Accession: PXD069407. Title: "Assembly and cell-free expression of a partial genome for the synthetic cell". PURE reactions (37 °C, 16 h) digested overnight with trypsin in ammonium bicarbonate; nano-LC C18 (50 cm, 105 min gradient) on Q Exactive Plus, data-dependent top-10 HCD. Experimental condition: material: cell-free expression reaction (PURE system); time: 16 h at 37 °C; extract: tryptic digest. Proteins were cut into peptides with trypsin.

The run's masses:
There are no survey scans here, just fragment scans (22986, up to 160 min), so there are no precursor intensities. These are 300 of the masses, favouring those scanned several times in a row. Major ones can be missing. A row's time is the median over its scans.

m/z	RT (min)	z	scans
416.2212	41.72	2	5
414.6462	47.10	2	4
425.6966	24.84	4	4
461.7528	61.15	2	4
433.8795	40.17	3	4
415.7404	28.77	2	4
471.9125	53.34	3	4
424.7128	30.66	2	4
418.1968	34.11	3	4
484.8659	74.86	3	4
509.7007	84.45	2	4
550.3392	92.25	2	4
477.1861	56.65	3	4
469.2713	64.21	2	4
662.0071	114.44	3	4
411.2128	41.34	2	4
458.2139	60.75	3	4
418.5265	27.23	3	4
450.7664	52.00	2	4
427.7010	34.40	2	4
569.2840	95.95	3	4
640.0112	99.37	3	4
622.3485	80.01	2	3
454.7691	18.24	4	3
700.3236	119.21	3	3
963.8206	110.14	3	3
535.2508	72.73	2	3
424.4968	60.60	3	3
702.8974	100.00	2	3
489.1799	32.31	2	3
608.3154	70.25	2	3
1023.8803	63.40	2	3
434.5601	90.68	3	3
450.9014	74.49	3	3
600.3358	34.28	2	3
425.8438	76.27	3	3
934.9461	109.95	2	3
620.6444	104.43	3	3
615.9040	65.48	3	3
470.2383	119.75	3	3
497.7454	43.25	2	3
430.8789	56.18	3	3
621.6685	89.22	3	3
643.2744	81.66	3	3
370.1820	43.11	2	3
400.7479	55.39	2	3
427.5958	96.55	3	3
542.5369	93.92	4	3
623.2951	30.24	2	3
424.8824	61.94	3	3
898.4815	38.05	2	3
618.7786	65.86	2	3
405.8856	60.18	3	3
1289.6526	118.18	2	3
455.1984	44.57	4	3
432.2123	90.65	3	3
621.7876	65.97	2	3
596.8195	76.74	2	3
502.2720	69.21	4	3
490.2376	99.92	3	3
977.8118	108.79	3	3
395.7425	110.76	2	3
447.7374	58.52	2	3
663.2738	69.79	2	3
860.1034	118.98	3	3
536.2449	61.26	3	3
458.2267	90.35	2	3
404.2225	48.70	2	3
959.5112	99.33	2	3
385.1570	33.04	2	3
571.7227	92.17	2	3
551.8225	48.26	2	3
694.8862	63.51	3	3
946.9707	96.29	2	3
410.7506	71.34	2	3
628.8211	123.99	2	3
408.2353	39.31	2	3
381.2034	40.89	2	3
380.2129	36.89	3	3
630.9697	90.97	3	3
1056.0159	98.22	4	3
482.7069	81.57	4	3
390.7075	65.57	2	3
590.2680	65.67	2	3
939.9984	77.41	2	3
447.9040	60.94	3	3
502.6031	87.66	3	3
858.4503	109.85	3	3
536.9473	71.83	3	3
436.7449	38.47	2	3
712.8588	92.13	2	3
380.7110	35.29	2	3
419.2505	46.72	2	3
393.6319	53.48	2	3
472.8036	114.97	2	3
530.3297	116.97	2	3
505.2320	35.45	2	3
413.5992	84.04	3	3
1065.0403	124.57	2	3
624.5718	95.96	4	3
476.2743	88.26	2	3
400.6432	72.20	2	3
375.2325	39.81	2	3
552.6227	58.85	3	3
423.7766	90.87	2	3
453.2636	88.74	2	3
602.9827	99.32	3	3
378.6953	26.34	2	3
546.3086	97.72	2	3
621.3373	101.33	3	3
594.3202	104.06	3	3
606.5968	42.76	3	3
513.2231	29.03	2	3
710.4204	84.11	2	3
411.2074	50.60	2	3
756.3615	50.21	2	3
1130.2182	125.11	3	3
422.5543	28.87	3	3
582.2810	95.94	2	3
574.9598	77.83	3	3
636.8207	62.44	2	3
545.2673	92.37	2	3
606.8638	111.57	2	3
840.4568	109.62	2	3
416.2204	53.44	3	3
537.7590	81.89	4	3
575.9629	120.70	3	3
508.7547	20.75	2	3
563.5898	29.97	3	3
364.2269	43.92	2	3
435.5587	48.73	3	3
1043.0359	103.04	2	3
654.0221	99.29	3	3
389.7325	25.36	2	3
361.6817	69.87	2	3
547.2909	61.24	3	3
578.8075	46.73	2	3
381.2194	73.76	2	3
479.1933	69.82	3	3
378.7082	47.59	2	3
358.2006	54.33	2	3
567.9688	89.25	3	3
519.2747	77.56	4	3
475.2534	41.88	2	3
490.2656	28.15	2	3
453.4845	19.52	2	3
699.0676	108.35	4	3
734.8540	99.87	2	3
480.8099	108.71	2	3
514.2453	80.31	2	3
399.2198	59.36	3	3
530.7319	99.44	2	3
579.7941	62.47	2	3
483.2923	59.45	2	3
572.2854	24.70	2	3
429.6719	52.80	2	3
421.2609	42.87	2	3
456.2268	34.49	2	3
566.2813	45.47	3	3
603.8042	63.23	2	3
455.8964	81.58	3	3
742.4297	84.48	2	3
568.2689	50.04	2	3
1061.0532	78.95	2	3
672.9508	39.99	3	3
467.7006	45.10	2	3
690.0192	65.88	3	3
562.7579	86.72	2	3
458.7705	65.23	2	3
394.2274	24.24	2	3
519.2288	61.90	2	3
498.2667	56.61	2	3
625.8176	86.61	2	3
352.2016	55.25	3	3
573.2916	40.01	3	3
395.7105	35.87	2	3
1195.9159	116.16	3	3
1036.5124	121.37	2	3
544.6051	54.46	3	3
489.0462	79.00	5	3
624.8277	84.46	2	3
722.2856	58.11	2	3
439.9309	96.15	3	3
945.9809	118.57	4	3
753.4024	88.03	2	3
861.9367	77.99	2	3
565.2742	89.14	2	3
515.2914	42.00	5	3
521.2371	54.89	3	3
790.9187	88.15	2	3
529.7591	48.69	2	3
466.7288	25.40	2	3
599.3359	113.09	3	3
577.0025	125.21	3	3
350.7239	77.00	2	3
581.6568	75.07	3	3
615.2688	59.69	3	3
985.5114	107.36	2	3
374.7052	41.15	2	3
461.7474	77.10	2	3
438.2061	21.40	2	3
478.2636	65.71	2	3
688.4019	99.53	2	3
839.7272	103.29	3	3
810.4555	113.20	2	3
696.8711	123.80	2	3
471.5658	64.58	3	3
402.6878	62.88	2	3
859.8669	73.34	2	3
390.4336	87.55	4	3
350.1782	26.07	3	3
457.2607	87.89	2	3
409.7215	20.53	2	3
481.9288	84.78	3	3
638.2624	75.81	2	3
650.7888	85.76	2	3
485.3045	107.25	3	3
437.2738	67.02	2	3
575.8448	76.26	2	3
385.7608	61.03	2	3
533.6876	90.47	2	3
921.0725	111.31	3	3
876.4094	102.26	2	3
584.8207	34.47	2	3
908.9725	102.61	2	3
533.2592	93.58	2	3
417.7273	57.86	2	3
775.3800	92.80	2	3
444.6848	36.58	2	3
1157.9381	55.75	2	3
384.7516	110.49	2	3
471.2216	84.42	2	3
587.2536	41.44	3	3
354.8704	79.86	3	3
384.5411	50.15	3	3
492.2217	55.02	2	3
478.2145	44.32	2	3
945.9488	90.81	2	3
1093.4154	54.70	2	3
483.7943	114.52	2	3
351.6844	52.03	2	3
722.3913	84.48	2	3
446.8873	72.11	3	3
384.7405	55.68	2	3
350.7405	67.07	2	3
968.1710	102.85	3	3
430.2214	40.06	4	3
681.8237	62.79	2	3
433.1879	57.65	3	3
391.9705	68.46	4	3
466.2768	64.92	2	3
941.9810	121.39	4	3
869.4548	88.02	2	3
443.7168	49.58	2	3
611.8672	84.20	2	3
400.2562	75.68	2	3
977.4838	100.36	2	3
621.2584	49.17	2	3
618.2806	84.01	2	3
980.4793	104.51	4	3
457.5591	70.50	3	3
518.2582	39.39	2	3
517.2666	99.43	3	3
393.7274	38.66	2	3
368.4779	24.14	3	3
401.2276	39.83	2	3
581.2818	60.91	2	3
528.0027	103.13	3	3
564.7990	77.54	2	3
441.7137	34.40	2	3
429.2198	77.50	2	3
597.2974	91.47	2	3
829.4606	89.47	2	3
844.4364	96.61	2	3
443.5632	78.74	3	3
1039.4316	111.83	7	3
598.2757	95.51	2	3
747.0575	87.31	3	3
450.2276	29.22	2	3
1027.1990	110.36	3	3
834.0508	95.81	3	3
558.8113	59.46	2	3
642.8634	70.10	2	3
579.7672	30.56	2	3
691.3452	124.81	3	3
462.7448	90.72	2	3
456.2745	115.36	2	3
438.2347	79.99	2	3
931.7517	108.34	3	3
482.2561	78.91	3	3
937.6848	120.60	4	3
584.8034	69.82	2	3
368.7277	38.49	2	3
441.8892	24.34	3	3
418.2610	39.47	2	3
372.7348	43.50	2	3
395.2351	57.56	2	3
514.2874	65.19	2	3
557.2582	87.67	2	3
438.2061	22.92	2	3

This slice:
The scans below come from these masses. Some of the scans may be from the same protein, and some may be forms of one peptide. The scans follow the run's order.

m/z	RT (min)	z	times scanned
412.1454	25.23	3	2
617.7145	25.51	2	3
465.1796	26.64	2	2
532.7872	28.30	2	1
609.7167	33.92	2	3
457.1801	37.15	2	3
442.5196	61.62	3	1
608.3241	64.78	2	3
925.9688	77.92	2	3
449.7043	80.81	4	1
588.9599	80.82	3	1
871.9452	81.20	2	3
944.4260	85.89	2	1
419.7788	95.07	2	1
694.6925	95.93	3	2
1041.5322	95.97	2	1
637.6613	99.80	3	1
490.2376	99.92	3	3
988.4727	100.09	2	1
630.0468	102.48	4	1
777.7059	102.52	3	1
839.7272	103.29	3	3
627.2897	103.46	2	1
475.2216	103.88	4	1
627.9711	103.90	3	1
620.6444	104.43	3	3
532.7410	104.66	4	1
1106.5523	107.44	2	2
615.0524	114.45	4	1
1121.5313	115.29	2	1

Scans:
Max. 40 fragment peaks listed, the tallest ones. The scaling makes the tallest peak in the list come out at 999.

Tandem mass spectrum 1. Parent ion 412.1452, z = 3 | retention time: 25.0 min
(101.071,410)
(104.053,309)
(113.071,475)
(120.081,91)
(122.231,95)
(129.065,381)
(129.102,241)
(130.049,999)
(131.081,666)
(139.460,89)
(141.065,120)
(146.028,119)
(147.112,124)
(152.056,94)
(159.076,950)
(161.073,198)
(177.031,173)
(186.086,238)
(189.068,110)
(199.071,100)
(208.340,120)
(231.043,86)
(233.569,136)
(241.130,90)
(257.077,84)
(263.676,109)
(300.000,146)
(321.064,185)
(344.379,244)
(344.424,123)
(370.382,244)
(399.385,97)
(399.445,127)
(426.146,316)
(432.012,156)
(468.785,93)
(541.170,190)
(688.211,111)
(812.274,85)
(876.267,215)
Leading candidate: unknown

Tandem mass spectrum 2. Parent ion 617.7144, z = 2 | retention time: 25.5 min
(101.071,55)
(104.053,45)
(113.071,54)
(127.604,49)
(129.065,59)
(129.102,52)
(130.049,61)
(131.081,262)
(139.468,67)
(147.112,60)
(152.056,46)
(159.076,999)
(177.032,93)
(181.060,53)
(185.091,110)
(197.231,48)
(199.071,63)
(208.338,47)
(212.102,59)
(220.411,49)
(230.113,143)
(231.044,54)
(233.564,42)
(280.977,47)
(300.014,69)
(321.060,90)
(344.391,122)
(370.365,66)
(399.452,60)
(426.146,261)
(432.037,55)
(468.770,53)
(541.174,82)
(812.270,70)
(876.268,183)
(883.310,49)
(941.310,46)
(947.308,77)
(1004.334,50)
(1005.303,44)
Leading candidate: unassigned

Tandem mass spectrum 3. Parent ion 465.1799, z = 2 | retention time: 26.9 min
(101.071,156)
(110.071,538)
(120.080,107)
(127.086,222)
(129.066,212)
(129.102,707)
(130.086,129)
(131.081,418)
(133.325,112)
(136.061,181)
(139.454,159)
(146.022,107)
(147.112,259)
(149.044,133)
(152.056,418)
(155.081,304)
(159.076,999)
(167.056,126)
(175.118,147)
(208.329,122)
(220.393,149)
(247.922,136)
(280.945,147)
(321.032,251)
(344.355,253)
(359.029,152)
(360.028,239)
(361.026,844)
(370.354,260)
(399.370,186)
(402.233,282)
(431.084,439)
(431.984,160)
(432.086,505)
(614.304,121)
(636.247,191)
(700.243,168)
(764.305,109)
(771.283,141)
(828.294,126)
Leading candidate: TGAGMM(+15.99)DCK
Match probability: 0.60
Could also be: TGAGM(+15.99)MDCK (confidence 0.40)
Localization is not certain.
Protein: Elongation factor Ts (tsf, P0A6P3, Escherichia coli)
Annotation (first sequence):
| m/z | ion |
|---|---|
| 129.10 | y(1)-H2O |
| 130.09 | y(1)-NH3 |
| 131.08 | a(2) |
| 147.11 | y(1) |
| 159.08 | b(2) |
| 636.25 | y(6)-CH4SO |
| 700.24 | y(6) |
| 764.31 | y(8)-CH4SO |
| 771.28 | y(7) |
| 828.29 | y(8) |

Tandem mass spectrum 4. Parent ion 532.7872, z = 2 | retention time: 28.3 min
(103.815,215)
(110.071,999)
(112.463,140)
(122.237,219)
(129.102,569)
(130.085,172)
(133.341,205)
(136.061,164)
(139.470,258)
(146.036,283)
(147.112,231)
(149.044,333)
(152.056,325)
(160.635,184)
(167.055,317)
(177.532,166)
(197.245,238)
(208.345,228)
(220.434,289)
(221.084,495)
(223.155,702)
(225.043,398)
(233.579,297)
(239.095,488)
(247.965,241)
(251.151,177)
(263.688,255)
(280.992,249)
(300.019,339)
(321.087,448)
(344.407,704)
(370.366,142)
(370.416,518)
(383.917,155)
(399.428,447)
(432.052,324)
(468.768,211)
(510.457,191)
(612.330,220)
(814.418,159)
Leading candidate: no confident match

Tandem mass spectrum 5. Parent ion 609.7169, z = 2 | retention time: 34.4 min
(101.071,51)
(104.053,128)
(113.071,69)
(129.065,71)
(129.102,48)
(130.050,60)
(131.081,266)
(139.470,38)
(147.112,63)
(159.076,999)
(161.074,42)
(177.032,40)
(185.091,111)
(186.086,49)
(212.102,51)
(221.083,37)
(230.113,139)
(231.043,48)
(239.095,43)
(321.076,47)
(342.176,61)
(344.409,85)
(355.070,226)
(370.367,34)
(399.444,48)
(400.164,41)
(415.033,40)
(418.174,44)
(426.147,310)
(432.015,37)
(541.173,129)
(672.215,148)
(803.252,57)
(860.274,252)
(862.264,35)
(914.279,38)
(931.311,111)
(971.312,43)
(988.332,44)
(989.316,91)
Leading candidate: TGAGMMDC(+305.07)K
Match probability: 0.85
Could also be: none
Protein: Elongation factor Ts (tsf, P0A6P3, Escherichia coli)
Annotation:
| m/z | ion |
|---|---|
| 101.07 | internal-GA-CO |
| 104.05 | immonium M |
| 129.07 | internal-GA |
| 129.10 | y(1)-H2O |
| 131.08 | a(2) |
| 147.11 | y(1) |
| 159.08 | b(2) |
| 186.09 | internal-GAG |
| 212.10 | b(3)-H2O |
| 230.11 | b(3) |
| 400.16 | b(5)-H2O |
| 418.17 | b(5) |
| 914.28 | y(5)-H2O |
| 971.31 | y(6)-H2O |
| 989.32 | y(6) |

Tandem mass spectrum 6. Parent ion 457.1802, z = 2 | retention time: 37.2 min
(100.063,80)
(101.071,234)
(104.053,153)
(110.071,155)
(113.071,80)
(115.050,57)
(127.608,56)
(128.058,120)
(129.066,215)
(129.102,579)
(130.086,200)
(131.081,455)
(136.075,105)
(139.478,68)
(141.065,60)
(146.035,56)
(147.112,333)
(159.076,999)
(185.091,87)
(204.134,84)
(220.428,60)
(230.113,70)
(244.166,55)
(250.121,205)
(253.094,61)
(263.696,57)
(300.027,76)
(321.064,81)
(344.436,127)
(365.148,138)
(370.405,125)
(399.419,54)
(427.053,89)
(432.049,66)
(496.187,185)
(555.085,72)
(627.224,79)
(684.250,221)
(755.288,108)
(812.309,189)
Against scan 5, the neutral mass is about 305.07 Da lighter. Recurring here: scan 5's b(2), b(3) and y(1). Shifted by that mass: that scan's y(6) to 684.25.
Leading candidate: TGAGMMDCK
Match probability: 0.90
Could also be: none
Protein: Elongation factor Ts (tsf, P0A6P3, Escherichia coli)
Annotation:
| m/z | ion |
|---|---|
| 101.07 | internal-GA-CO |
| 104.05 | immonium M |
| 129.07 | internal-GA |
| 129.10 | y(1)-H2O |
| 130.09 | y(1)-NH3 |
| 131.08 | a(2) |
| 141.07 | b(2)-H2O |
| 147.11 | y(1) |
| 159.08 | b(2) |
| 230.11 | b(3) |
| 250.12 | y(2) |
| 365.15 | y(3) |
| 496.19 | y(4) |
| 627.22 | y(5) |
| 684.25 | y(6) |
| 755.29 | y(7) |
| 812.31 | y(8) |

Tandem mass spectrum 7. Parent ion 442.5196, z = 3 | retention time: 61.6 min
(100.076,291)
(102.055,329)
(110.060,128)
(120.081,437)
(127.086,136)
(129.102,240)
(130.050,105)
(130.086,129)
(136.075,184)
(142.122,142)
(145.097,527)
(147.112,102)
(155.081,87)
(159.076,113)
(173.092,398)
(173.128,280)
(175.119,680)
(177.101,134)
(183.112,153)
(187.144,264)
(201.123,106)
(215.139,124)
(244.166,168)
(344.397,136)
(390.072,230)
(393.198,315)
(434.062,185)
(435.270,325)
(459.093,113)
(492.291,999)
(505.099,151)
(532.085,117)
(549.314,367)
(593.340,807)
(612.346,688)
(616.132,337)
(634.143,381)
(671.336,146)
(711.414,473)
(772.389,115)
Leading candidate: EHNAEVTGFIR plus an iron(III) ion in place of three protons (+52.911 Da), site not determined
Match probability: 0.90
Could also be: none
Protein: Elongation factor Ts (tsf, P0A6P3, Escherichia coli)
Annotation:
| m/z | ion |
|---|---|
| 102.06 | immonium E |
| 120.08 | immonium F |
| 175.12 | y(1) |
| 434.06 | b(3) |
| 435.27 | y(3) |
| 492.29 | y(4) |
| 505.10 | b(4) |
| 593.34 | y(5) |
| 616.13 | b(5)-H2O |
| 634.14 | b(5) |

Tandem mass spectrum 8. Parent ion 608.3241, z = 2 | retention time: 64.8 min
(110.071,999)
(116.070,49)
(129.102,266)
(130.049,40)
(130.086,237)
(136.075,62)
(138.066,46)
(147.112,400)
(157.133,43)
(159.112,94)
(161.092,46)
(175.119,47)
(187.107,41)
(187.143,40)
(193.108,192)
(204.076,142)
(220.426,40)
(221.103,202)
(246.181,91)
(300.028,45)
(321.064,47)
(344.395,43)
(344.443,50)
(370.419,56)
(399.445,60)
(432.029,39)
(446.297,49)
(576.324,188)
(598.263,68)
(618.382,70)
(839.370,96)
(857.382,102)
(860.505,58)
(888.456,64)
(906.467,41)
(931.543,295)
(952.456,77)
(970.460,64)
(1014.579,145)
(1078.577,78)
Leading candidate: GLGDAMIQSPVK
Match probability: 0.35
Could also be: none
Protein: Large polyvalent protein-associated domain-containing protein (Z1495, Q8X470, Escherichia coli), if the peptide is right
Annotation:
| m/z | ion |
|---|---|
| 129.10 | y(1)-H2O |
| 130.09 | y(1)-NH3 |
| 147.11 | y(1) |
| 246.18 | y(2) |
| 952.46 | b(10)-H2O |
| 970.46 | b(10) |

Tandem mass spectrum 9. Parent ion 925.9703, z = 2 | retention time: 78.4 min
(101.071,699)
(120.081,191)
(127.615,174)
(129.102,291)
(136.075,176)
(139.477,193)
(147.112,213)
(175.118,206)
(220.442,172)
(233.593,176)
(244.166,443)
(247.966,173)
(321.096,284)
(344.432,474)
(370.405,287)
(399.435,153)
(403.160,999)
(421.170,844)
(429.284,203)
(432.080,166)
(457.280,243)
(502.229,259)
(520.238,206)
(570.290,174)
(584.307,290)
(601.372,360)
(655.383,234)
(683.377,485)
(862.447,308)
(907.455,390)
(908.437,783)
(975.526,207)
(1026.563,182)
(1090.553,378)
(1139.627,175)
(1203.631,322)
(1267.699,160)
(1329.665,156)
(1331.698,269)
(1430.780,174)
Leading candidate: EYQVQLDIAM(+15.99)QSGKPK
Match probability: 0.99
Could also be: none
Protein: Elongation factor Ts (tsf, P0A6P3, Escherichia coli)
Annotation:
| m/z | ion |
|---|---|
| 101.07 | immonium Q |
| 129.10 | y(1)-H2O |
| 136.08 | immonium Y |
| 147.11 | y(1) |
| 244.17 | y(2) |
| 403.16 | b(3)-H2O |
| 421.17 | b(3) |
| 429.28 | y(4) |
| 502.23 | b(4)-H2O |
| 520.24 | b(4) |
| 862.45 | y(8) |
| 975.53 | y(9) |
| 1090.55 | y(10) |
| 1203.63 | y(11) |
| 1267.70 | y(12)-CH4SO |
| 1331.70 | y(12) |
| 1430.78 | y(13) |

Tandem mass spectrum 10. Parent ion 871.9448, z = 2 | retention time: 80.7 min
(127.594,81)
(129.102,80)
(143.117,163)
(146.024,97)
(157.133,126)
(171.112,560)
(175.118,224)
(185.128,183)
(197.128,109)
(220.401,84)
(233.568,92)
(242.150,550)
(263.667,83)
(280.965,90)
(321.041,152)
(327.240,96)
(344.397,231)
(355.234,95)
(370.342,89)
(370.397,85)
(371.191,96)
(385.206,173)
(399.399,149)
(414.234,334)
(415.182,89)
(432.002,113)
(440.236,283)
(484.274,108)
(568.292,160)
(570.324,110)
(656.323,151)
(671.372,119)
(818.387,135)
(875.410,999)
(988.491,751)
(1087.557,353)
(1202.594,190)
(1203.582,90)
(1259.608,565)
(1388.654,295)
Leading candidate: VAALEGDVLGSYQHGAR
Match probability: 0.99
Could also be: none
Protein: Elongation factor Ts (tsf, P0A6P3, Escherichia coli)
Annotation:
| m/z | ion |
|---|---|
| 143.12 | a(2) |
| 157.13 | internal-AL-CO |
| 171.11 | b(2) |
| 175.12 | y(1) |
| 185.13 | internal-AL |
| 242.15 | b(3) |
| 327.24 | a(4) |
| 355.23 | b(4) |
| 371.19 | internal-ALEG |
| 385.21 | internal-AALE |
| 415.18 | internal-LEGD |
| 440.24 | y(4) |
| 484.27 | b(5) |
| 568.29 | y(5) |
| 656.32 | b(7) |
| 818.39 | y(7) |
| 875.41 | y(8) |
| 988.49 | y(9) |
| 1087.56 | y(10) |
| 1202.59 | y(11) |
| 1259.61 | y(12) |
| 1388.65 | y(13) |

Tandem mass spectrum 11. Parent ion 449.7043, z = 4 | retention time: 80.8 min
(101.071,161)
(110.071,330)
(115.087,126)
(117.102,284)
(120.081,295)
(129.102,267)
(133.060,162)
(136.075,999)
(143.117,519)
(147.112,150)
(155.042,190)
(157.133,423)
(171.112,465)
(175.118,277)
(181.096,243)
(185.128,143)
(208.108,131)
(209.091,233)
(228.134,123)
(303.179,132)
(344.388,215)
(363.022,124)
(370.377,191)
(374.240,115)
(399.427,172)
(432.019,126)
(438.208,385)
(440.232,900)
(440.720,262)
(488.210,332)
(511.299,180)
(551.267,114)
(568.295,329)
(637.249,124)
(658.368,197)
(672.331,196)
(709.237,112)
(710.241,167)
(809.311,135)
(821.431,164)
Leading candidate: VAALEGDVLGSYQHGAR, carrying an iron(III) ion in place of three protons (+52.911 Da) at an undetermined site
Match probability: 0.40
Could also be: none
Protein: Elongation factor Ts (tsf, P0A6P3, Escherichia coli), if the peptide is right
Annotation:
| m/z | ion |
|---|---|
| 101.07 | immonium Q |
| 110.07 | immonium H |
| 136.08 | immonium Y |
| 143.12 | a(2) |
| 157.13 | internal-AL-CO |
| 171.11 | b(2) |
| 175.12 | y(1) |
| 185.13 | internal-AL |
| 303.18 | y(3) |
| 438.21 | y(8)++ |
| 440.23 | y(4) |
| 551.27 | y(5)-NH3 |
| 568.30 | y(5) |
| 709.24 | b(7) |

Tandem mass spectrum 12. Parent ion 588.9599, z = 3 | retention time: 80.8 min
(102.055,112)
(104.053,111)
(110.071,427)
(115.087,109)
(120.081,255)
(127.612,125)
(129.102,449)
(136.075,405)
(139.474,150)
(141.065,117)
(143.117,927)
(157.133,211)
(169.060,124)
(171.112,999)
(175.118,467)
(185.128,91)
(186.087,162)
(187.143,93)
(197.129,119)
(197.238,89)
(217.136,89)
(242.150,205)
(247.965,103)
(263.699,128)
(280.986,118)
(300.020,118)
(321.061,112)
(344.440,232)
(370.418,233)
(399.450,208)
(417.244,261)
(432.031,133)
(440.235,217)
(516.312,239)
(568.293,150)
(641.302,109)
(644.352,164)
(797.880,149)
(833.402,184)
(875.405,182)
Compared with scan 10, this peptide measures about 21.98 Da heavier. Shared peaks include scan 10's b(2), b(3), y(1), y(4), y(5) and y(8).
Leading candidate: VAALEGDVLGSYQHGAR and a sodium ion in place of a proton (+21.982 Da), position not fixed by the fragments
Match probability: 0.90
Could also be: none
Protein: Elongation factor Ts (tsf, P0A6P3, Escherichia coli)
Annotation:
| m/z | ion |
|---|---|
| 102.06 | immonium E |
| 110.07 | immonium H |
| 136.08 | immonium Y |
| 143.12 | a(2) |
| 157.13 | internal-AL-CO |
| 171.11 | b(2) |
| 175.12 | y(1) |
| 185.13 | internal-AL |
| 242.15 | b(3) |
| 440.24 | y(4) |
| 568.29 | y(5) |
| 641.30 | y(12)++ |
| 797.88 | y(15)++ |
| 833.40 | y(16)++ |
| 875.41 | y(8) |

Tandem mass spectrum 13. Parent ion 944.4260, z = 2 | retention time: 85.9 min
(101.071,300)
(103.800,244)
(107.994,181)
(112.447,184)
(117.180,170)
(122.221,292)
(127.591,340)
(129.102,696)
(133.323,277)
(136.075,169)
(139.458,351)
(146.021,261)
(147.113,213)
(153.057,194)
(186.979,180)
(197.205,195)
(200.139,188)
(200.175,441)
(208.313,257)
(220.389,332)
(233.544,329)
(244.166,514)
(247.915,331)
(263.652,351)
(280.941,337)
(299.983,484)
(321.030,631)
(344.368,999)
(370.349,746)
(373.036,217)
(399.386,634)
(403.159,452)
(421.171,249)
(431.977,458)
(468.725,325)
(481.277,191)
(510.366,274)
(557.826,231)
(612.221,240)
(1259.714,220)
Leading candidate: no reliable match

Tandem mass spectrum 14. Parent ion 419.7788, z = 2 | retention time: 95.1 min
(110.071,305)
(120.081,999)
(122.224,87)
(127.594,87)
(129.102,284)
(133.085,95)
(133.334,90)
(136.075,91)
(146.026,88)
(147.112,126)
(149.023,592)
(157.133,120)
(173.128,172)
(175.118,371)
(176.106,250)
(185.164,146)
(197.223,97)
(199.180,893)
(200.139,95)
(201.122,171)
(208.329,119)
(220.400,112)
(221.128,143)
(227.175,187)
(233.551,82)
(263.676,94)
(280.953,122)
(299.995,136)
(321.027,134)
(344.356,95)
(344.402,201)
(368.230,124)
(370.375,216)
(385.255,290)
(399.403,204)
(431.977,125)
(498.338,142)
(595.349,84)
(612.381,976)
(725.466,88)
Leading candidate: ILNLPIR
Match probability: 0.99
Could also be: none
Protein: Magnesium transport protein CorA (AU473_01810, A0AAN1AEZ1, Escherichia coli)
Annotation:
| m/z | ion |
|---|---|
| 175.12 | y(1) |
| 199.18 | a(2) |
| 227.18 | b(2) |
| 368.23 | y(3)-NH3 |
| 385.26 | y(3) |
| 498.34 | y(4) |
| 595.35 | y(5)-NH3 |
| 612.38 | y(5) |
| 725.47 | y(6) |

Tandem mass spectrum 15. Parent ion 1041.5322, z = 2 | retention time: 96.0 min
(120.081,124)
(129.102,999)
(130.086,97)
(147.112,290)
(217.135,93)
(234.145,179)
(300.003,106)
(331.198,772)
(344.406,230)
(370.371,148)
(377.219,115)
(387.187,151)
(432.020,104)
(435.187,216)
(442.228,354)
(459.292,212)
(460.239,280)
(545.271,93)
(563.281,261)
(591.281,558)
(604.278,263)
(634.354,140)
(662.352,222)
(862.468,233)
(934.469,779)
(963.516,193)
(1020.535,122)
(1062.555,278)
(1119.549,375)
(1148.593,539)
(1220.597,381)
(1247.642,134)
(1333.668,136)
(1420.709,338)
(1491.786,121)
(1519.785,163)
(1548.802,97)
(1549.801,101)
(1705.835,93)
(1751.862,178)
Leading candidate: KFTGEVSLTGQPFVMEPSK
Match probability: 0.99
Could also be: none
Protein: Elongation factor Ts (tsf, P0A6P3, Escherichia coli)
Annotation:
| m/z | ion |
|---|---|
| 120.08 | immonium F |
| 129.10 | y(1)-H2O |
| 130.09 | y(1)-NH3 |
| 147.11 | y(1) |
| 234.15 | y(2) |
| 331.20 | y(3) |
| 377.22 | b(3) |
| 387.19 | internal-TGEV |
| 435.19 | internal-FTGE |
| 442.23 | y(4)-H2O |
| 460.24 | y(4) |
| 545.27 | b(5)-H2O |
| 563.28 | b(5) |
| 591.28 | y(5) |
| 604.28 | internal-PFVME |
| 634.35 | a(6) |
| 662.35 | b(6) |
| 862.47 | b(8) |
| 934.47 | y(8) |
| 963.52 | b(9) |
| 1020.54 | b(10) |
| 1119.55 | y(10) |
| 1148.59 | b(11) |
| 1220.60 | y(11) |
| 1333.67 | y(12) |
| 1420.71 | y(13) |
| 1491.79 | b(14) |
| 1519.79 | y(14) |
| 1705.84 | y(16) |
| 1751.86 | b(16) |

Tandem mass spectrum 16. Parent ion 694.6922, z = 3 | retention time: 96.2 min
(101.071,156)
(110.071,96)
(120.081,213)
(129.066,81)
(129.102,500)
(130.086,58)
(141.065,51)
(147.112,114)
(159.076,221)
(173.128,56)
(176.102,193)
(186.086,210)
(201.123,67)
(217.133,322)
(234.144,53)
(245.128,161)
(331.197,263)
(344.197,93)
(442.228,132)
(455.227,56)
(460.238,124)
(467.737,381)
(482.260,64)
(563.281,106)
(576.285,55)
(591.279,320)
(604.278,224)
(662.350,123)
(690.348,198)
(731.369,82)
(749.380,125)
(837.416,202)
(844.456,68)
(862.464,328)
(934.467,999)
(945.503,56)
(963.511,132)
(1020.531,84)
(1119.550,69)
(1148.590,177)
Same neutral mass as scan 15, in a different charge state and at about the same time. Recurring here: scan 15's b(11), y(1), y(2), y(3), y(4), y(5), y(8) and y(10).
Leading candidate: KFTGEVSLTGQPFVMEPSK
Match probability: 0.99
Could also be: none
Protein: Elongation factor Ts (tsf, P0A6P3, Escherichia coli)
Annotation:
| m/z | ion |
|---|---|
| 101.07 | immonium Q |
| 120.08 | immonium F |
| 129.10 | y(1)-H2O |
| 130.09 | y(1)-NH3 |
| 141.07 | internal-TG-H2O |
| 147.11 | y(1) |
| 159.08 | internal-TG |
| 173.13 | internal-SL-CO |
| 186.09 | internal-GQ |
| 201.12 | internal-SL |
| 217.13 | internal-PF-CO |
| 234.14 | y(2) |
| 245.13 | internal-PF |
| 331.20 | y(3) |
| 344.20 | internal-PFV |
| 442.23 | y(4)-H2O |
| 460.24 | y(4) |
| 467.74 | y(8)++ |
| 482.26 | b(9)++ |
| 563.28 | b(5) |
| 591.28 | y(5) |
| 604.28 | internal-PFVME |
| 662.35 | b(6) |
| 690.35 | y(6) |
| 731.37 | b(7)-H2O |
| 749.38 | b(7) |
| 837.42 | y(7) |
| 844.46 | b(8)-H2O |
| 862.46 | b(8) |
| 934.47 | y(8) |
| 945.50 | b(9)-H2O |
| 963.51 | b(9) |
| 1020.53 | b(10) |
| 1119.55 | y(10) |
| 1148.59 | b(11) |

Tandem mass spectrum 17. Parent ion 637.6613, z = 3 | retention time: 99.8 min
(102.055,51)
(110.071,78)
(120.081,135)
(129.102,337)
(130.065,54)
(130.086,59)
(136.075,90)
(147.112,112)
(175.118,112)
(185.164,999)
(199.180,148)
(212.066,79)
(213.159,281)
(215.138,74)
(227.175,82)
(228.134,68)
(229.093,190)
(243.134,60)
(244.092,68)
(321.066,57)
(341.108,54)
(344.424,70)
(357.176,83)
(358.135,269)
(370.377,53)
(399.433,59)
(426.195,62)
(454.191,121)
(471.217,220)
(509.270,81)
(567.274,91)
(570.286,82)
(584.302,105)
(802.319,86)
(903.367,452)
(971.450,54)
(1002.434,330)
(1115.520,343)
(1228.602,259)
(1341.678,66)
Leading candidate: unknown

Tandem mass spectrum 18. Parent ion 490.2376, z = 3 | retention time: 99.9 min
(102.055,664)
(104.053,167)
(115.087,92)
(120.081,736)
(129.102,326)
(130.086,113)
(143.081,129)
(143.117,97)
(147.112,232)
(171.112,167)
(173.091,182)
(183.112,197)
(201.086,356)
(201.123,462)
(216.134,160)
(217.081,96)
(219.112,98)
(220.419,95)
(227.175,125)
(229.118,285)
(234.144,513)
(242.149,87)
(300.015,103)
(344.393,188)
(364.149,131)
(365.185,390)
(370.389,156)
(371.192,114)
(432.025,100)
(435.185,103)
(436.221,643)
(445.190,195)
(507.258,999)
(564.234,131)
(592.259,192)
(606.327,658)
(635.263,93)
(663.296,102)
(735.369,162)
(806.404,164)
Leading candidate: VETDFAAEVAAMSK
Match probability: 0.99
Could also be: none
Protein: Elongation factor Ts (tsf, P0A6P3, Escherichia coli)
Annotation:
| m/z | ion |
|---|---|
| 102.06 | immonium E |
| 104.05 | immonium M |
| 115.09 | internal-AA-CO |
| 120.08 | immonium F |
| 129.10 | y(1)-H2O |
| 130.09 | y(1)-NH3 |
| 143.08 | internal-AA |
| 143.12 | internal-VA-CO |
| 147.11 | y(1) |
| 171.11 | internal-VA |
| 173.09 | internal-AE-CO |
| 201.09 | internal-AE |
| 201.12 | a(2) |
| 216.13 | y(2)-H2O |
| 217.08 | internal-TD |
| 219.11 | internal-FA |
| 229.12 | b(2) |
| 234.14 | y(2) |
| 242.15 | internal-VAA |
| 364.15 | internal-TDF |
| 365.19 | y(3) |
| 371.19 | internal-AAEV |
| 435.19 | internal-TDFA |
| 436.22 | y(4) |
| 445.19 | b(4) |
| 507.26 | y(5) |
| 592.26 | b(5) |
| 606.33 | y(6) |
| 663.30 | b(6) |
| 735.37 | y(7) |
| 806.40 | y(8) |

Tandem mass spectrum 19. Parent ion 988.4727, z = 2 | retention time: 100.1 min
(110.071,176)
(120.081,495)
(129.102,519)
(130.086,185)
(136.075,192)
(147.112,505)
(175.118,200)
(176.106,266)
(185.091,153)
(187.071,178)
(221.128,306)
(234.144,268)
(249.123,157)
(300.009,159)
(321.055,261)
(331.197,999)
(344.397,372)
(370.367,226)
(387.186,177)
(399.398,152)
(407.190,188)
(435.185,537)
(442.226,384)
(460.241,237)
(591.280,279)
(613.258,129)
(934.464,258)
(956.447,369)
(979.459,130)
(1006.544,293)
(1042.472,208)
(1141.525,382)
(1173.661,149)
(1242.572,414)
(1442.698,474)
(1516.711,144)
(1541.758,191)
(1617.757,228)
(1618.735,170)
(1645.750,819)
Leading candidate: no reliable match

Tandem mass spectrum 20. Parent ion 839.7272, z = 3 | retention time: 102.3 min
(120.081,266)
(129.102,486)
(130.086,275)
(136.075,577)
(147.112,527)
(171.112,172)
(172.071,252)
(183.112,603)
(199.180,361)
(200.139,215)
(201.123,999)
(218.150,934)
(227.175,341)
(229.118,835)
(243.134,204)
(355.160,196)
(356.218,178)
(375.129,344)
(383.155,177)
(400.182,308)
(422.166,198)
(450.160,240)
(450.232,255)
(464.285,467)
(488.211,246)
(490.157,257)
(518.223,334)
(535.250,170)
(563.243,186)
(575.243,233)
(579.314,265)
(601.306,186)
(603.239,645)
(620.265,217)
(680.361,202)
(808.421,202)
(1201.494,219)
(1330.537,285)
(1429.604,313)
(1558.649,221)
Leading candidate: IDGNYGIILEVNC(+305.07)QTDFVAK
Match probability: 0.90
Could also be: none
Protein: Elongation factor Ts (tsf, P0A6P3, Escherichia coli)
Annotation:
| m/z | ion |
|---|---|
| 120.08 | immonium F |
| 129.10 | y(1)-H2O |
| 130.09 | y(1)-NH3 |
| 136.08 | immonium Y |
| 147.11 | y(1) |
| 171.11 | internal-GI |
| 172.07 | internal-GN |
| 199.18 | internal-II-CO |
| 200.14 | y(2)-H2O |
| 201.12 | a(2) |
| 218.15 | y(2) |
| 227.18 | internal-II |
| 229.12 | b(2) |
| 243.13 | internal-LE |
| 356.22 | internal-ILE |
| 383.16 | b(4)-NH3 |
| 400.18 | b(4) |
| 450.16 | internal-DGNY |
| 464.29 | y(4) |
| 535.25 | a(5) |
| 563.24 | b(5) |
| 579.31 | y(5) |
| 603.24 | b(6)-NH3 |
| 620.27 | b(6) |
| 680.36 | y(6) |
| 808.42 | y(7) |
| 1330.54 | y(9) |
| 1429.60 | y(10) |
| 1558.65 | y(11) |

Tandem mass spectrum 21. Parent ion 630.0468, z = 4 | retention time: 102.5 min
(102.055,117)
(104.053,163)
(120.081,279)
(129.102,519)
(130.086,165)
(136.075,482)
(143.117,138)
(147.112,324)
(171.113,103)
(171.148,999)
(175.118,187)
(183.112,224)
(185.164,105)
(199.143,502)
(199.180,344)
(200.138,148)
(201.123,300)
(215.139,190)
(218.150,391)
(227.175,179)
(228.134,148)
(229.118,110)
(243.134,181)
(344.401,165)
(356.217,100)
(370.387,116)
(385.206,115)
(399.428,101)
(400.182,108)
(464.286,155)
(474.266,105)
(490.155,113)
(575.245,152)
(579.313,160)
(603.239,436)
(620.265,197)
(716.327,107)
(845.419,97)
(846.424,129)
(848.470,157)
Leading candidate: IDGNYGIILEVNC(+305.07)QTDFVAK
Match probability: 0.35
Could also be: none
Protein: Elongation factor Ts (tsf, P0A6P3, Escherichia coli), if the peptide is right
Annotation:
| m/z | ion |
|---|---|
| 102.06 | immonium E |
| 120.08 | immonium F |
| 129.10 | y(1)-H2O |
| 130.09 | y(1)-NH3 |
| 136.08 | immonium Y |
| 147.11 | y(1) |
| 200.14 | y(2)-H2O |
| 201.12 | a(2) |
| 218.15 | y(2) |
| 229.12 | b(2) |
| 356.22 | internal-ILE |
| 400.18 | b(4) |
| 464.29 | y(4) |
| 579.31 | y(5) |
| 603.24 | b(6)-NH3 |
| 620.27 | b(6) |
| 716.33 | b(7)-NH3 |

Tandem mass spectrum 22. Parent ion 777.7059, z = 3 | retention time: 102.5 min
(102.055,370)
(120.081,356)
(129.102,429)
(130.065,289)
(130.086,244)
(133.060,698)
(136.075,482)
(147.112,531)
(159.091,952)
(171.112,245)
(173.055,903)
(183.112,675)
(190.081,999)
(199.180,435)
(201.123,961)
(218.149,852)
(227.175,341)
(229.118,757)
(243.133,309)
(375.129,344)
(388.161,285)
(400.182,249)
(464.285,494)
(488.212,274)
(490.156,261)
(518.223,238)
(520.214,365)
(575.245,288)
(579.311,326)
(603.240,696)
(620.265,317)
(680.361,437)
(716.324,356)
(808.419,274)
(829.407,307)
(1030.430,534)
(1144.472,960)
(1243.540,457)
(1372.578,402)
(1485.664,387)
Relative to scan 20, this peptide measures about 186.06 Da lighter. Shared peaks include that scan's b(4), b(6), y(1), y(2), y(4), y(5), y(6) and y(7). Shifted by that mass: that scan's y(9) to 1144.47, y(10) to 1243.54, y(11) to 1372.58.
Leading candidate: IDGNYGIILEVNC(+119.00)QTDFVAK
Match probability: 0.90
Could also be: none
Protein: Elongation factor Ts (tsf, P0A6P3, Escherichia coli)
Annotation:
| m/z | ion |
|---|---|
| 102.06 | immonium E |
| 120.08 | immonium F |
| 129.10 | y(1)-H2O |
| 130.09 | y(1)-NH3 |
| 136.08 | immonium Y |
| 147.11 | y(1) |
| 171.11 | internal-GI |
| 173.06 | internal-DG |
| 199.18 | internal-II-CO |
| 201.12 | a(2) |
| 218.15 | y(2) |
| 227.18 | internal-II |
| 229.12 | b(2) |
| 243.13 | internal-LE |
| 400.18 | b(4) |
| 464.29 | y(4) |
| 579.31 | y(5) |
| 603.24 | b(6)-NH3 |
| 620.27 | b(6) |
| 680.36 | y(6) |
| 716.32 | b(7)-NH3 |
| 808.42 | y(7) |
| 829.41 | b(8)-NH3 |
| 1030.43 | y(8) |
| 1144.47 | y(9) |
| 1243.54 | y(10) |
| 1372.58 | y(11) |
| 1485.66 | y(12) |

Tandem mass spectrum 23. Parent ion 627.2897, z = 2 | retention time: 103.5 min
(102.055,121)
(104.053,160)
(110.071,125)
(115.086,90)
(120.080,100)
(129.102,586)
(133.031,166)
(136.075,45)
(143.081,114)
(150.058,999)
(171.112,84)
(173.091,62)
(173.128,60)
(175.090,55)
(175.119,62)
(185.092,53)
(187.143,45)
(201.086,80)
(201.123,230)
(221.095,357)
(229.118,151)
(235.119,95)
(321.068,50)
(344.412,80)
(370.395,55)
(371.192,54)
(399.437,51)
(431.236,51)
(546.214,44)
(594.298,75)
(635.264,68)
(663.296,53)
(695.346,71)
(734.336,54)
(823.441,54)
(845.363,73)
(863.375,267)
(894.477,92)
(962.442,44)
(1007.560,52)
Relative to scan 18, this peptide measures about 215.13 Da lighter. Recurring here: that scan's b(2) and b(6). Shifted by that mass: scan 18's y(3) to 150.06 (y(1) here), y(4) to 221.10 (y(2) here).
Leading candidate: VETDFAAEVAAM
Match probability: 0.99
Could also be: none
Protein: Elongation factor Ts (tsf, P0A6P3, Escherichia coli)
Annotation:
| m/z | ion |
|---|---|
| 102.06 | immonium E |
| 104.05 | immonium M |
| 115.09 | internal-AA-CO |
| 120.08 | immonium F |
| 143.08 | internal-AA |
| 150.06 | y(1) |
| 171.11 | internal-VA |
| 173.09 | internal-AE-CO |
| 201.09 | internal-AE |
| 201.12 | a(2) |
| 221.10 | y(2) |
| 229.12 | b(2) |
| 371.19 | internal-AAEV |
| 663.30 | b(6) |
| 734.34 | b(7) |
| 845.36 | b(8)-H2O |
| 863.38 | b(8) |
| 962.44 | b(9) |

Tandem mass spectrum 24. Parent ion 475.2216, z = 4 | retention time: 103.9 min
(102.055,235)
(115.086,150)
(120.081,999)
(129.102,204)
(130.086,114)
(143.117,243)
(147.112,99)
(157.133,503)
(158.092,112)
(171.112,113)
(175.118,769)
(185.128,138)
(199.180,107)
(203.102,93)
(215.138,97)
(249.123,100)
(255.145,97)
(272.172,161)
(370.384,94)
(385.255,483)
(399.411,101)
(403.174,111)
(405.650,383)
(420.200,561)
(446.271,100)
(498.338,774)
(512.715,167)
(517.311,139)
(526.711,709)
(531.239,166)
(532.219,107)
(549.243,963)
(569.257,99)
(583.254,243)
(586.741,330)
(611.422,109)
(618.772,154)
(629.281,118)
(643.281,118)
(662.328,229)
Leading candidate: ALTEANGDIELAIENMR + a calcium ion in place of two protons (+37.947 Da) (site open)
Match probability: 0.40
Could also be: none
Protein: Elongation factor Ts (tsf, P0A6P3, Escherichia coli), if the peptide is right
Annotation:
| m/z | ion |
|---|---|
| 102.06 | immonium E |
| 157.13 | a(2) |
| 158.09 | y(1)-NH3 |
| 175.12 | y(1) |
| 185.13 | b(2) |
| 403.17 | y(3)-NH3 |
| 420.20 | y(3) |
| 531.24 | y(4)-H2O |
| 532.22 | y(4)-NH3 |
| 549.24 | y(4) |
| 662.33 | y(5) |

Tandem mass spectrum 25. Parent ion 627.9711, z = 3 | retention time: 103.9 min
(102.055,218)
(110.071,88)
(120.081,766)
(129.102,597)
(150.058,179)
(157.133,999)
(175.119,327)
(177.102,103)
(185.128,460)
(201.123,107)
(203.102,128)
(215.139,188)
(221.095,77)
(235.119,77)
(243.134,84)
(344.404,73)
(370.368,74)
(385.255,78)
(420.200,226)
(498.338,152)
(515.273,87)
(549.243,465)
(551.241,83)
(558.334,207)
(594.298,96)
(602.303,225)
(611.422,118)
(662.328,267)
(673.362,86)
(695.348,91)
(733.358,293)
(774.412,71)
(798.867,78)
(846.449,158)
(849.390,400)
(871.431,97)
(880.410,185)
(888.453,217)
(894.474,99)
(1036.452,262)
Leading candidate: ALTEANGDIELAIENMR plus a sodium ion in place of a proton (+21.982 Da), site not determined
Match probability: 0.90
Could also be: none
Protein: Elongation factor Ts (tsf, P0A6P3, Escherichia coli)
Annotation:
| m/z | ion |
|---|---|
| 102.06 | immonium E |
| 157.13 | a(2) |
| 175.12 | y(1) |
| 185.13 | b(2) |
| 215.14 | internal-LT |
| 243.13 | internal-IE |
| 420.20 | y(3) |
| 549.24 | y(4) |
| 602.30 | y(10)++ |
| 662.33 | y(5) |
| 733.36 | y(6) |
| 798.87 | y(14)++ |
| 846.45 | y(7) |
| 849.39 | y(15)++ |
| 1036.45 | b(10) |

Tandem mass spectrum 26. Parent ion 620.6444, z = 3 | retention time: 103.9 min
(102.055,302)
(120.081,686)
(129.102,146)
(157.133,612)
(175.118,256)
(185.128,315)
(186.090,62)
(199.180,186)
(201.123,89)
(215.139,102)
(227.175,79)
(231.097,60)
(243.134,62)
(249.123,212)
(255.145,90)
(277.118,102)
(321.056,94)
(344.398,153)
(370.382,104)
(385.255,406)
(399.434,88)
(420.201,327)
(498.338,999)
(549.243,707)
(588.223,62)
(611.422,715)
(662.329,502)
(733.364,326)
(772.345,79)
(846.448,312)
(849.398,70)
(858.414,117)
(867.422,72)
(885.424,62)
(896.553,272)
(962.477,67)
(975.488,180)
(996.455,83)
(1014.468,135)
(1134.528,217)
Relative to scan 25, the neutral mass is about 21.98 Da lighter. Shared peaks include that scan's b(2), y(1), y(3), y(4), y(5), y(6) and y(7). Shifted by that mass: scan 25's b(10) to 1014.47.
Leading candidate: ALTEANGDIELAIENMR
Match probability: 0.99
Could also be: none
Protein: Elongation factor Ts (tsf, P0A6P3, Escherichia coli)
Annotation:
| m/z | ion |
|---|---|
| 102.06 | immonium E |
| 157.13 | a(2) |
| 175.12 | y(1) |
| 185.13 | b(2) |
| 215.14 | internal-LT |
| 231.10 | internal-TE |
| 243.13 | internal-IE |
| 420.20 | y(3) |
| 549.24 | y(4) |
| 662.33 | y(5) |
| 733.36 | y(6) |
| 772.35 | b(8) |
| 846.45 | y(7) |
| 867.42 | b(9)-H2O |
| 885.42 | b(9) |
| 975.49 | y(8) |
| 996.46 | b(10)-H2O |
| 1014.47 | b(10) |
Likely co-fragmented peptide: FEVEKDTIGDIIILPR (3+), giving b(2) 277.12, y(3) 385.26, y(4) 498.34, y(5) 611.42, b(7) 849.40, y(8) 896.55, b(8) 962.48, b(10) 1134.53

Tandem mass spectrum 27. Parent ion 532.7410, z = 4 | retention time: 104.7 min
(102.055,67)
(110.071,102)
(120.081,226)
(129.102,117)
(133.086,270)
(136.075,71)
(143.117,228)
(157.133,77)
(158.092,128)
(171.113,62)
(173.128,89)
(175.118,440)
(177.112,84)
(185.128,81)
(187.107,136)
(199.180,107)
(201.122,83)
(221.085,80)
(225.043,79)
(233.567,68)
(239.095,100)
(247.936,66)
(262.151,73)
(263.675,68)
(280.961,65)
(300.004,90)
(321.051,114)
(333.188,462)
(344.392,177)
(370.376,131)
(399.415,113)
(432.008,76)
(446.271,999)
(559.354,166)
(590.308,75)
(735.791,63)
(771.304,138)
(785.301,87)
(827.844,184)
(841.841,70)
Leading candidate: no reliable match

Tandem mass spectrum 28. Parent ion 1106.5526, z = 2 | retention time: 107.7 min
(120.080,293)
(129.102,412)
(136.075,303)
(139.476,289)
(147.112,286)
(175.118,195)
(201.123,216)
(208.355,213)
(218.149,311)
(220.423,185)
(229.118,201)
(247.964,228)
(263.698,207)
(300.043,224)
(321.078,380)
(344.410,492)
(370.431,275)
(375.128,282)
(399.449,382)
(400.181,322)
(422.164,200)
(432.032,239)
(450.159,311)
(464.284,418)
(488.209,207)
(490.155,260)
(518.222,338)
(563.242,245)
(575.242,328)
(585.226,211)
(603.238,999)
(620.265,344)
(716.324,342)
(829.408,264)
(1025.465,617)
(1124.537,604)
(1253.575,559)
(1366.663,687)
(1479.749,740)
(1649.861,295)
Relative to scan 22, this peptide measures about 119.01 Da lighter. Shared peaks include scan 22's b(2), b(4), b(6), y(1), y(2) and y(4). Moved by the same mass: that scan's y(9) to 1025.47, y(10) to 1124.54, y(11) to 1253.58, y(12) to 1366.66.
Leading candidate: IDGNYGIILEVNCQTDFVAK
Match probability: 0.99
Could also be: none
Protein: Elongation factor Ts (tsf, P0A6P3, Escherichia coli)
Annotation:
| m/z | ion |
|---|---|
| 120.08 | immonium F |
| 129.10 | y(1)-H2O |
| 136.08 | immonium Y |
| 147.11 | y(1) |
| 201.12 | a(2) |
| 218.15 | y(2) |
| 229.12 | b(2) |
| 400.18 | b(4) |
| 450.16 | internal-DGNY |
| 464.28 | y(4) |
| 563.24 | b(5) |
| 603.24 | b(6)-NH3 |
| 620.27 | b(6) |
| 716.32 | b(7)-NH3 |
| 829.41 | b(8)-NH3 |
| 1025.47 | y(9) |
| 1124.54 | y(10) |
| 1253.58 | y(11) |
| 1366.66 | y(12) |
| 1479.75 | y(13) |
| 1649.86 | y(15) |

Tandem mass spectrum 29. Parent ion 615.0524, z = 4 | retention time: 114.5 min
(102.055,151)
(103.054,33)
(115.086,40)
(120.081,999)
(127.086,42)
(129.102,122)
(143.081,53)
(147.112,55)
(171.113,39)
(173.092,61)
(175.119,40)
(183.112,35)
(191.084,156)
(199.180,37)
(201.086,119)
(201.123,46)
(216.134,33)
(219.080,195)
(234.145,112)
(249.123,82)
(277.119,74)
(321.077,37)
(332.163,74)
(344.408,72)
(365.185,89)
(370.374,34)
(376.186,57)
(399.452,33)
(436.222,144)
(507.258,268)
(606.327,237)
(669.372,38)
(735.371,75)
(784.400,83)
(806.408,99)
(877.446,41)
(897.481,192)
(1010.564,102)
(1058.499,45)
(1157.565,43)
Against scan 18, this peptide measures about 988.49 Da heavier. Shared peaks include that scan's y(1), y(2), y(3), y(4), y(5), y(6), y(7) and y(8).
Leading candidate: FEVGEGIEKVETDFAAEVAAMSK
Match probability: 0.99
Could also be: none
Protein: Elongation factor Ts (tsf, P0A6P3, Escherichia coli)
Annotation:
| m/z | ion |
|---|---|
| 102.06 | immonium E |
| 115.09 | internal-AA-CO |
| 120.08 | immonium F |
| 129.10 | y(1)-H2O |
| 143.08 | internal-AA |
| 147.11 | y(1) |
| 171.11 | internal-GI |
| 173.09 | internal-AE-CO |
| 201.09 | internal-AE |
| 216.13 | y(2)-H2O |
| 234.15 | y(2) |
| 249.12 | a(2) |
| 277.12 | b(2) |
| 365.19 | y(3) |
| 376.19 | b(3) |
| 436.22 | y(4) |
| 507.26 | y(5) |
| 606.33 | y(6) |
| 735.37 | y(7) |
| 806.41 | y(8) |
| 877.45 | y(9) |
Likely co-fragmented peptide: M(+15.99)ALLDFFLSR (2+), giving y(1) 175.12, b(2) 219.08, b(3) 332.16, y(5) 669.37, y(6) 784.40, y(7) 897.48, y(8) 1010.56

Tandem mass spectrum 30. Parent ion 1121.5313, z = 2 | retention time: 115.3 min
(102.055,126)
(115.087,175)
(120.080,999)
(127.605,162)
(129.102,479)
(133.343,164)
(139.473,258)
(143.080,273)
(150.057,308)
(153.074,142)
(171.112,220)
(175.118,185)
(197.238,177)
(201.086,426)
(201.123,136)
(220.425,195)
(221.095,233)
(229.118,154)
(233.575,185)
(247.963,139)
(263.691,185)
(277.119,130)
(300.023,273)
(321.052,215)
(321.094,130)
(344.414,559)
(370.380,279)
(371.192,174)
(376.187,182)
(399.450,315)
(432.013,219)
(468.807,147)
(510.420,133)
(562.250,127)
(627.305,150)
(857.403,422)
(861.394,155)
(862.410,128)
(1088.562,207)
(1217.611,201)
Compared with scan 29, the neutral mass is about 215.13 Da lighter. Shared peaks include scan 29's b(2) and b(3). Moved by the same mass: that scan's y(3) to 150.06 (y(1) here), y(4) to 221.10 (y(2) here).
Leading candidate: FEVGEGIEKVETDFAAEVAAM
Match probability: 0.90
Could also be: none
Protein: Elongation factor Ts (tsf, P0A6P3, Escherichia coli)
Annotation:
| m/z | ion |
|---|---|
| 102.06 | immonium E |
| 120.08 | immonium F |
| 150.06 | y(1) |
| 221.10 | y(2) |
| 277.12 | b(2) |
| 371.19 | internal-AAEV |
| 376.19 | b(3) |
| 562.25 | b(5) |
| 861.39 | b(8) |
| 1088.56 | b(10) |
| 1217.61 | b(11) |

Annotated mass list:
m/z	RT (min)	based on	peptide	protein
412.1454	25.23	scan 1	unknown	-
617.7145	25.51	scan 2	unknown	-
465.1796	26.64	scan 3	TGAGMM(+15.99)DCK (site uncertain)	tsf
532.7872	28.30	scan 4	unknown	-
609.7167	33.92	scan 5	TGAGMMDC(+305.07)K	tsf
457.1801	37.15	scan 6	TGAGMMDCK	tsf
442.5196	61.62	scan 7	EHNAEVTGFIR with an iron(III) ion in place of three protons (+52.911 Da); the site is not settled	tsf
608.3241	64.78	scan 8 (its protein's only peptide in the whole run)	GLGDAMIQSPVK (only a guess)	Large polyvalent protein-associated domain-containing protein (Q8X470), if the peptide is right (rests on one peptide)
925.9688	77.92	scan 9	EYQVQLDIAM(+15.99)QSGKPK	tsf
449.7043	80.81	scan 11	VAALEGDVLGSYQHGAR with an iron(III) ion in place of three protons (+52.911 Da); the site is not settled (only a guess)	tsf, if the peptide is right
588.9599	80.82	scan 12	VAALEGDVLGSYQHGAR with a sodium ion in place of a proton (+21.982 Da); the site is not settled	tsf
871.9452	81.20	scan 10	VAALEGDVLGSYQHGAR	tsf
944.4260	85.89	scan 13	unknown	-
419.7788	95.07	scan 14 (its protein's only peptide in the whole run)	ILNLPIR	Magnesium transport protein CorA (A0AAN1AEZ1) (rests on one peptide)
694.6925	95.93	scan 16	KFTGEVSLTGQPFVMEPSK	tsf
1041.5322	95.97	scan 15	KFTGEVSLTGQPFVMEPSK	tsf
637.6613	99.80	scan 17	unknown	-
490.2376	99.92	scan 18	VETDFAAEVAAMSK	tsf
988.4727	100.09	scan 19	unknown	-
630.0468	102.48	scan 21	IDGNYGIILEVNC(+305.07)QTDFVAK (only a guess)	tsf, if the peptide is right
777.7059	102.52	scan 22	IDGNYGIILEVNC(+119.00)QTDFVAK	tsf
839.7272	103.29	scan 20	IDGNYGIILEVNC(+305.07)QTDFVAK	tsf
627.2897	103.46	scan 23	VETDFAAEVAAM	tsf
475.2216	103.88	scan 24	ALTEANGDIELAIENMR plus a calcium ion in place of two protons (+37.947 Da), site not determined (only a guess)	tsf, if the peptide is right
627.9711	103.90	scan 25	ALTEANGDIELAIENMR plus a sodium ion in place of a proton (+21.982 Da), site not determined	tsf
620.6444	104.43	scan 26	ALTEANGDIELAIENMR	tsf
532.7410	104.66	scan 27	unknown	-
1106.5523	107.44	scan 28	IDGNYGIILEVNCQTDFVAK	tsf
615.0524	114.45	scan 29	FEVGEGIEKVETDFAAEVAAMSK	tsf
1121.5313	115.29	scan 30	FEVGEGIEKVETDFAAEVAAM	tsf

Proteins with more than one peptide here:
- Scans 3, 5, 6, 7, 9, 10, 12, 15, 16, 18, 20, 22, 23, 25, 26, 28, 29 and 30: 11 peptides of Elongation factor Ts (tsf, P0A6P3, Escherichia coli). These scans cover residues 16-24, 26-42, 66-85, 135-151, 194-209, 222-240 and 248-281 of its 283 residues. Scans 11, 21 and 24 may belong here too.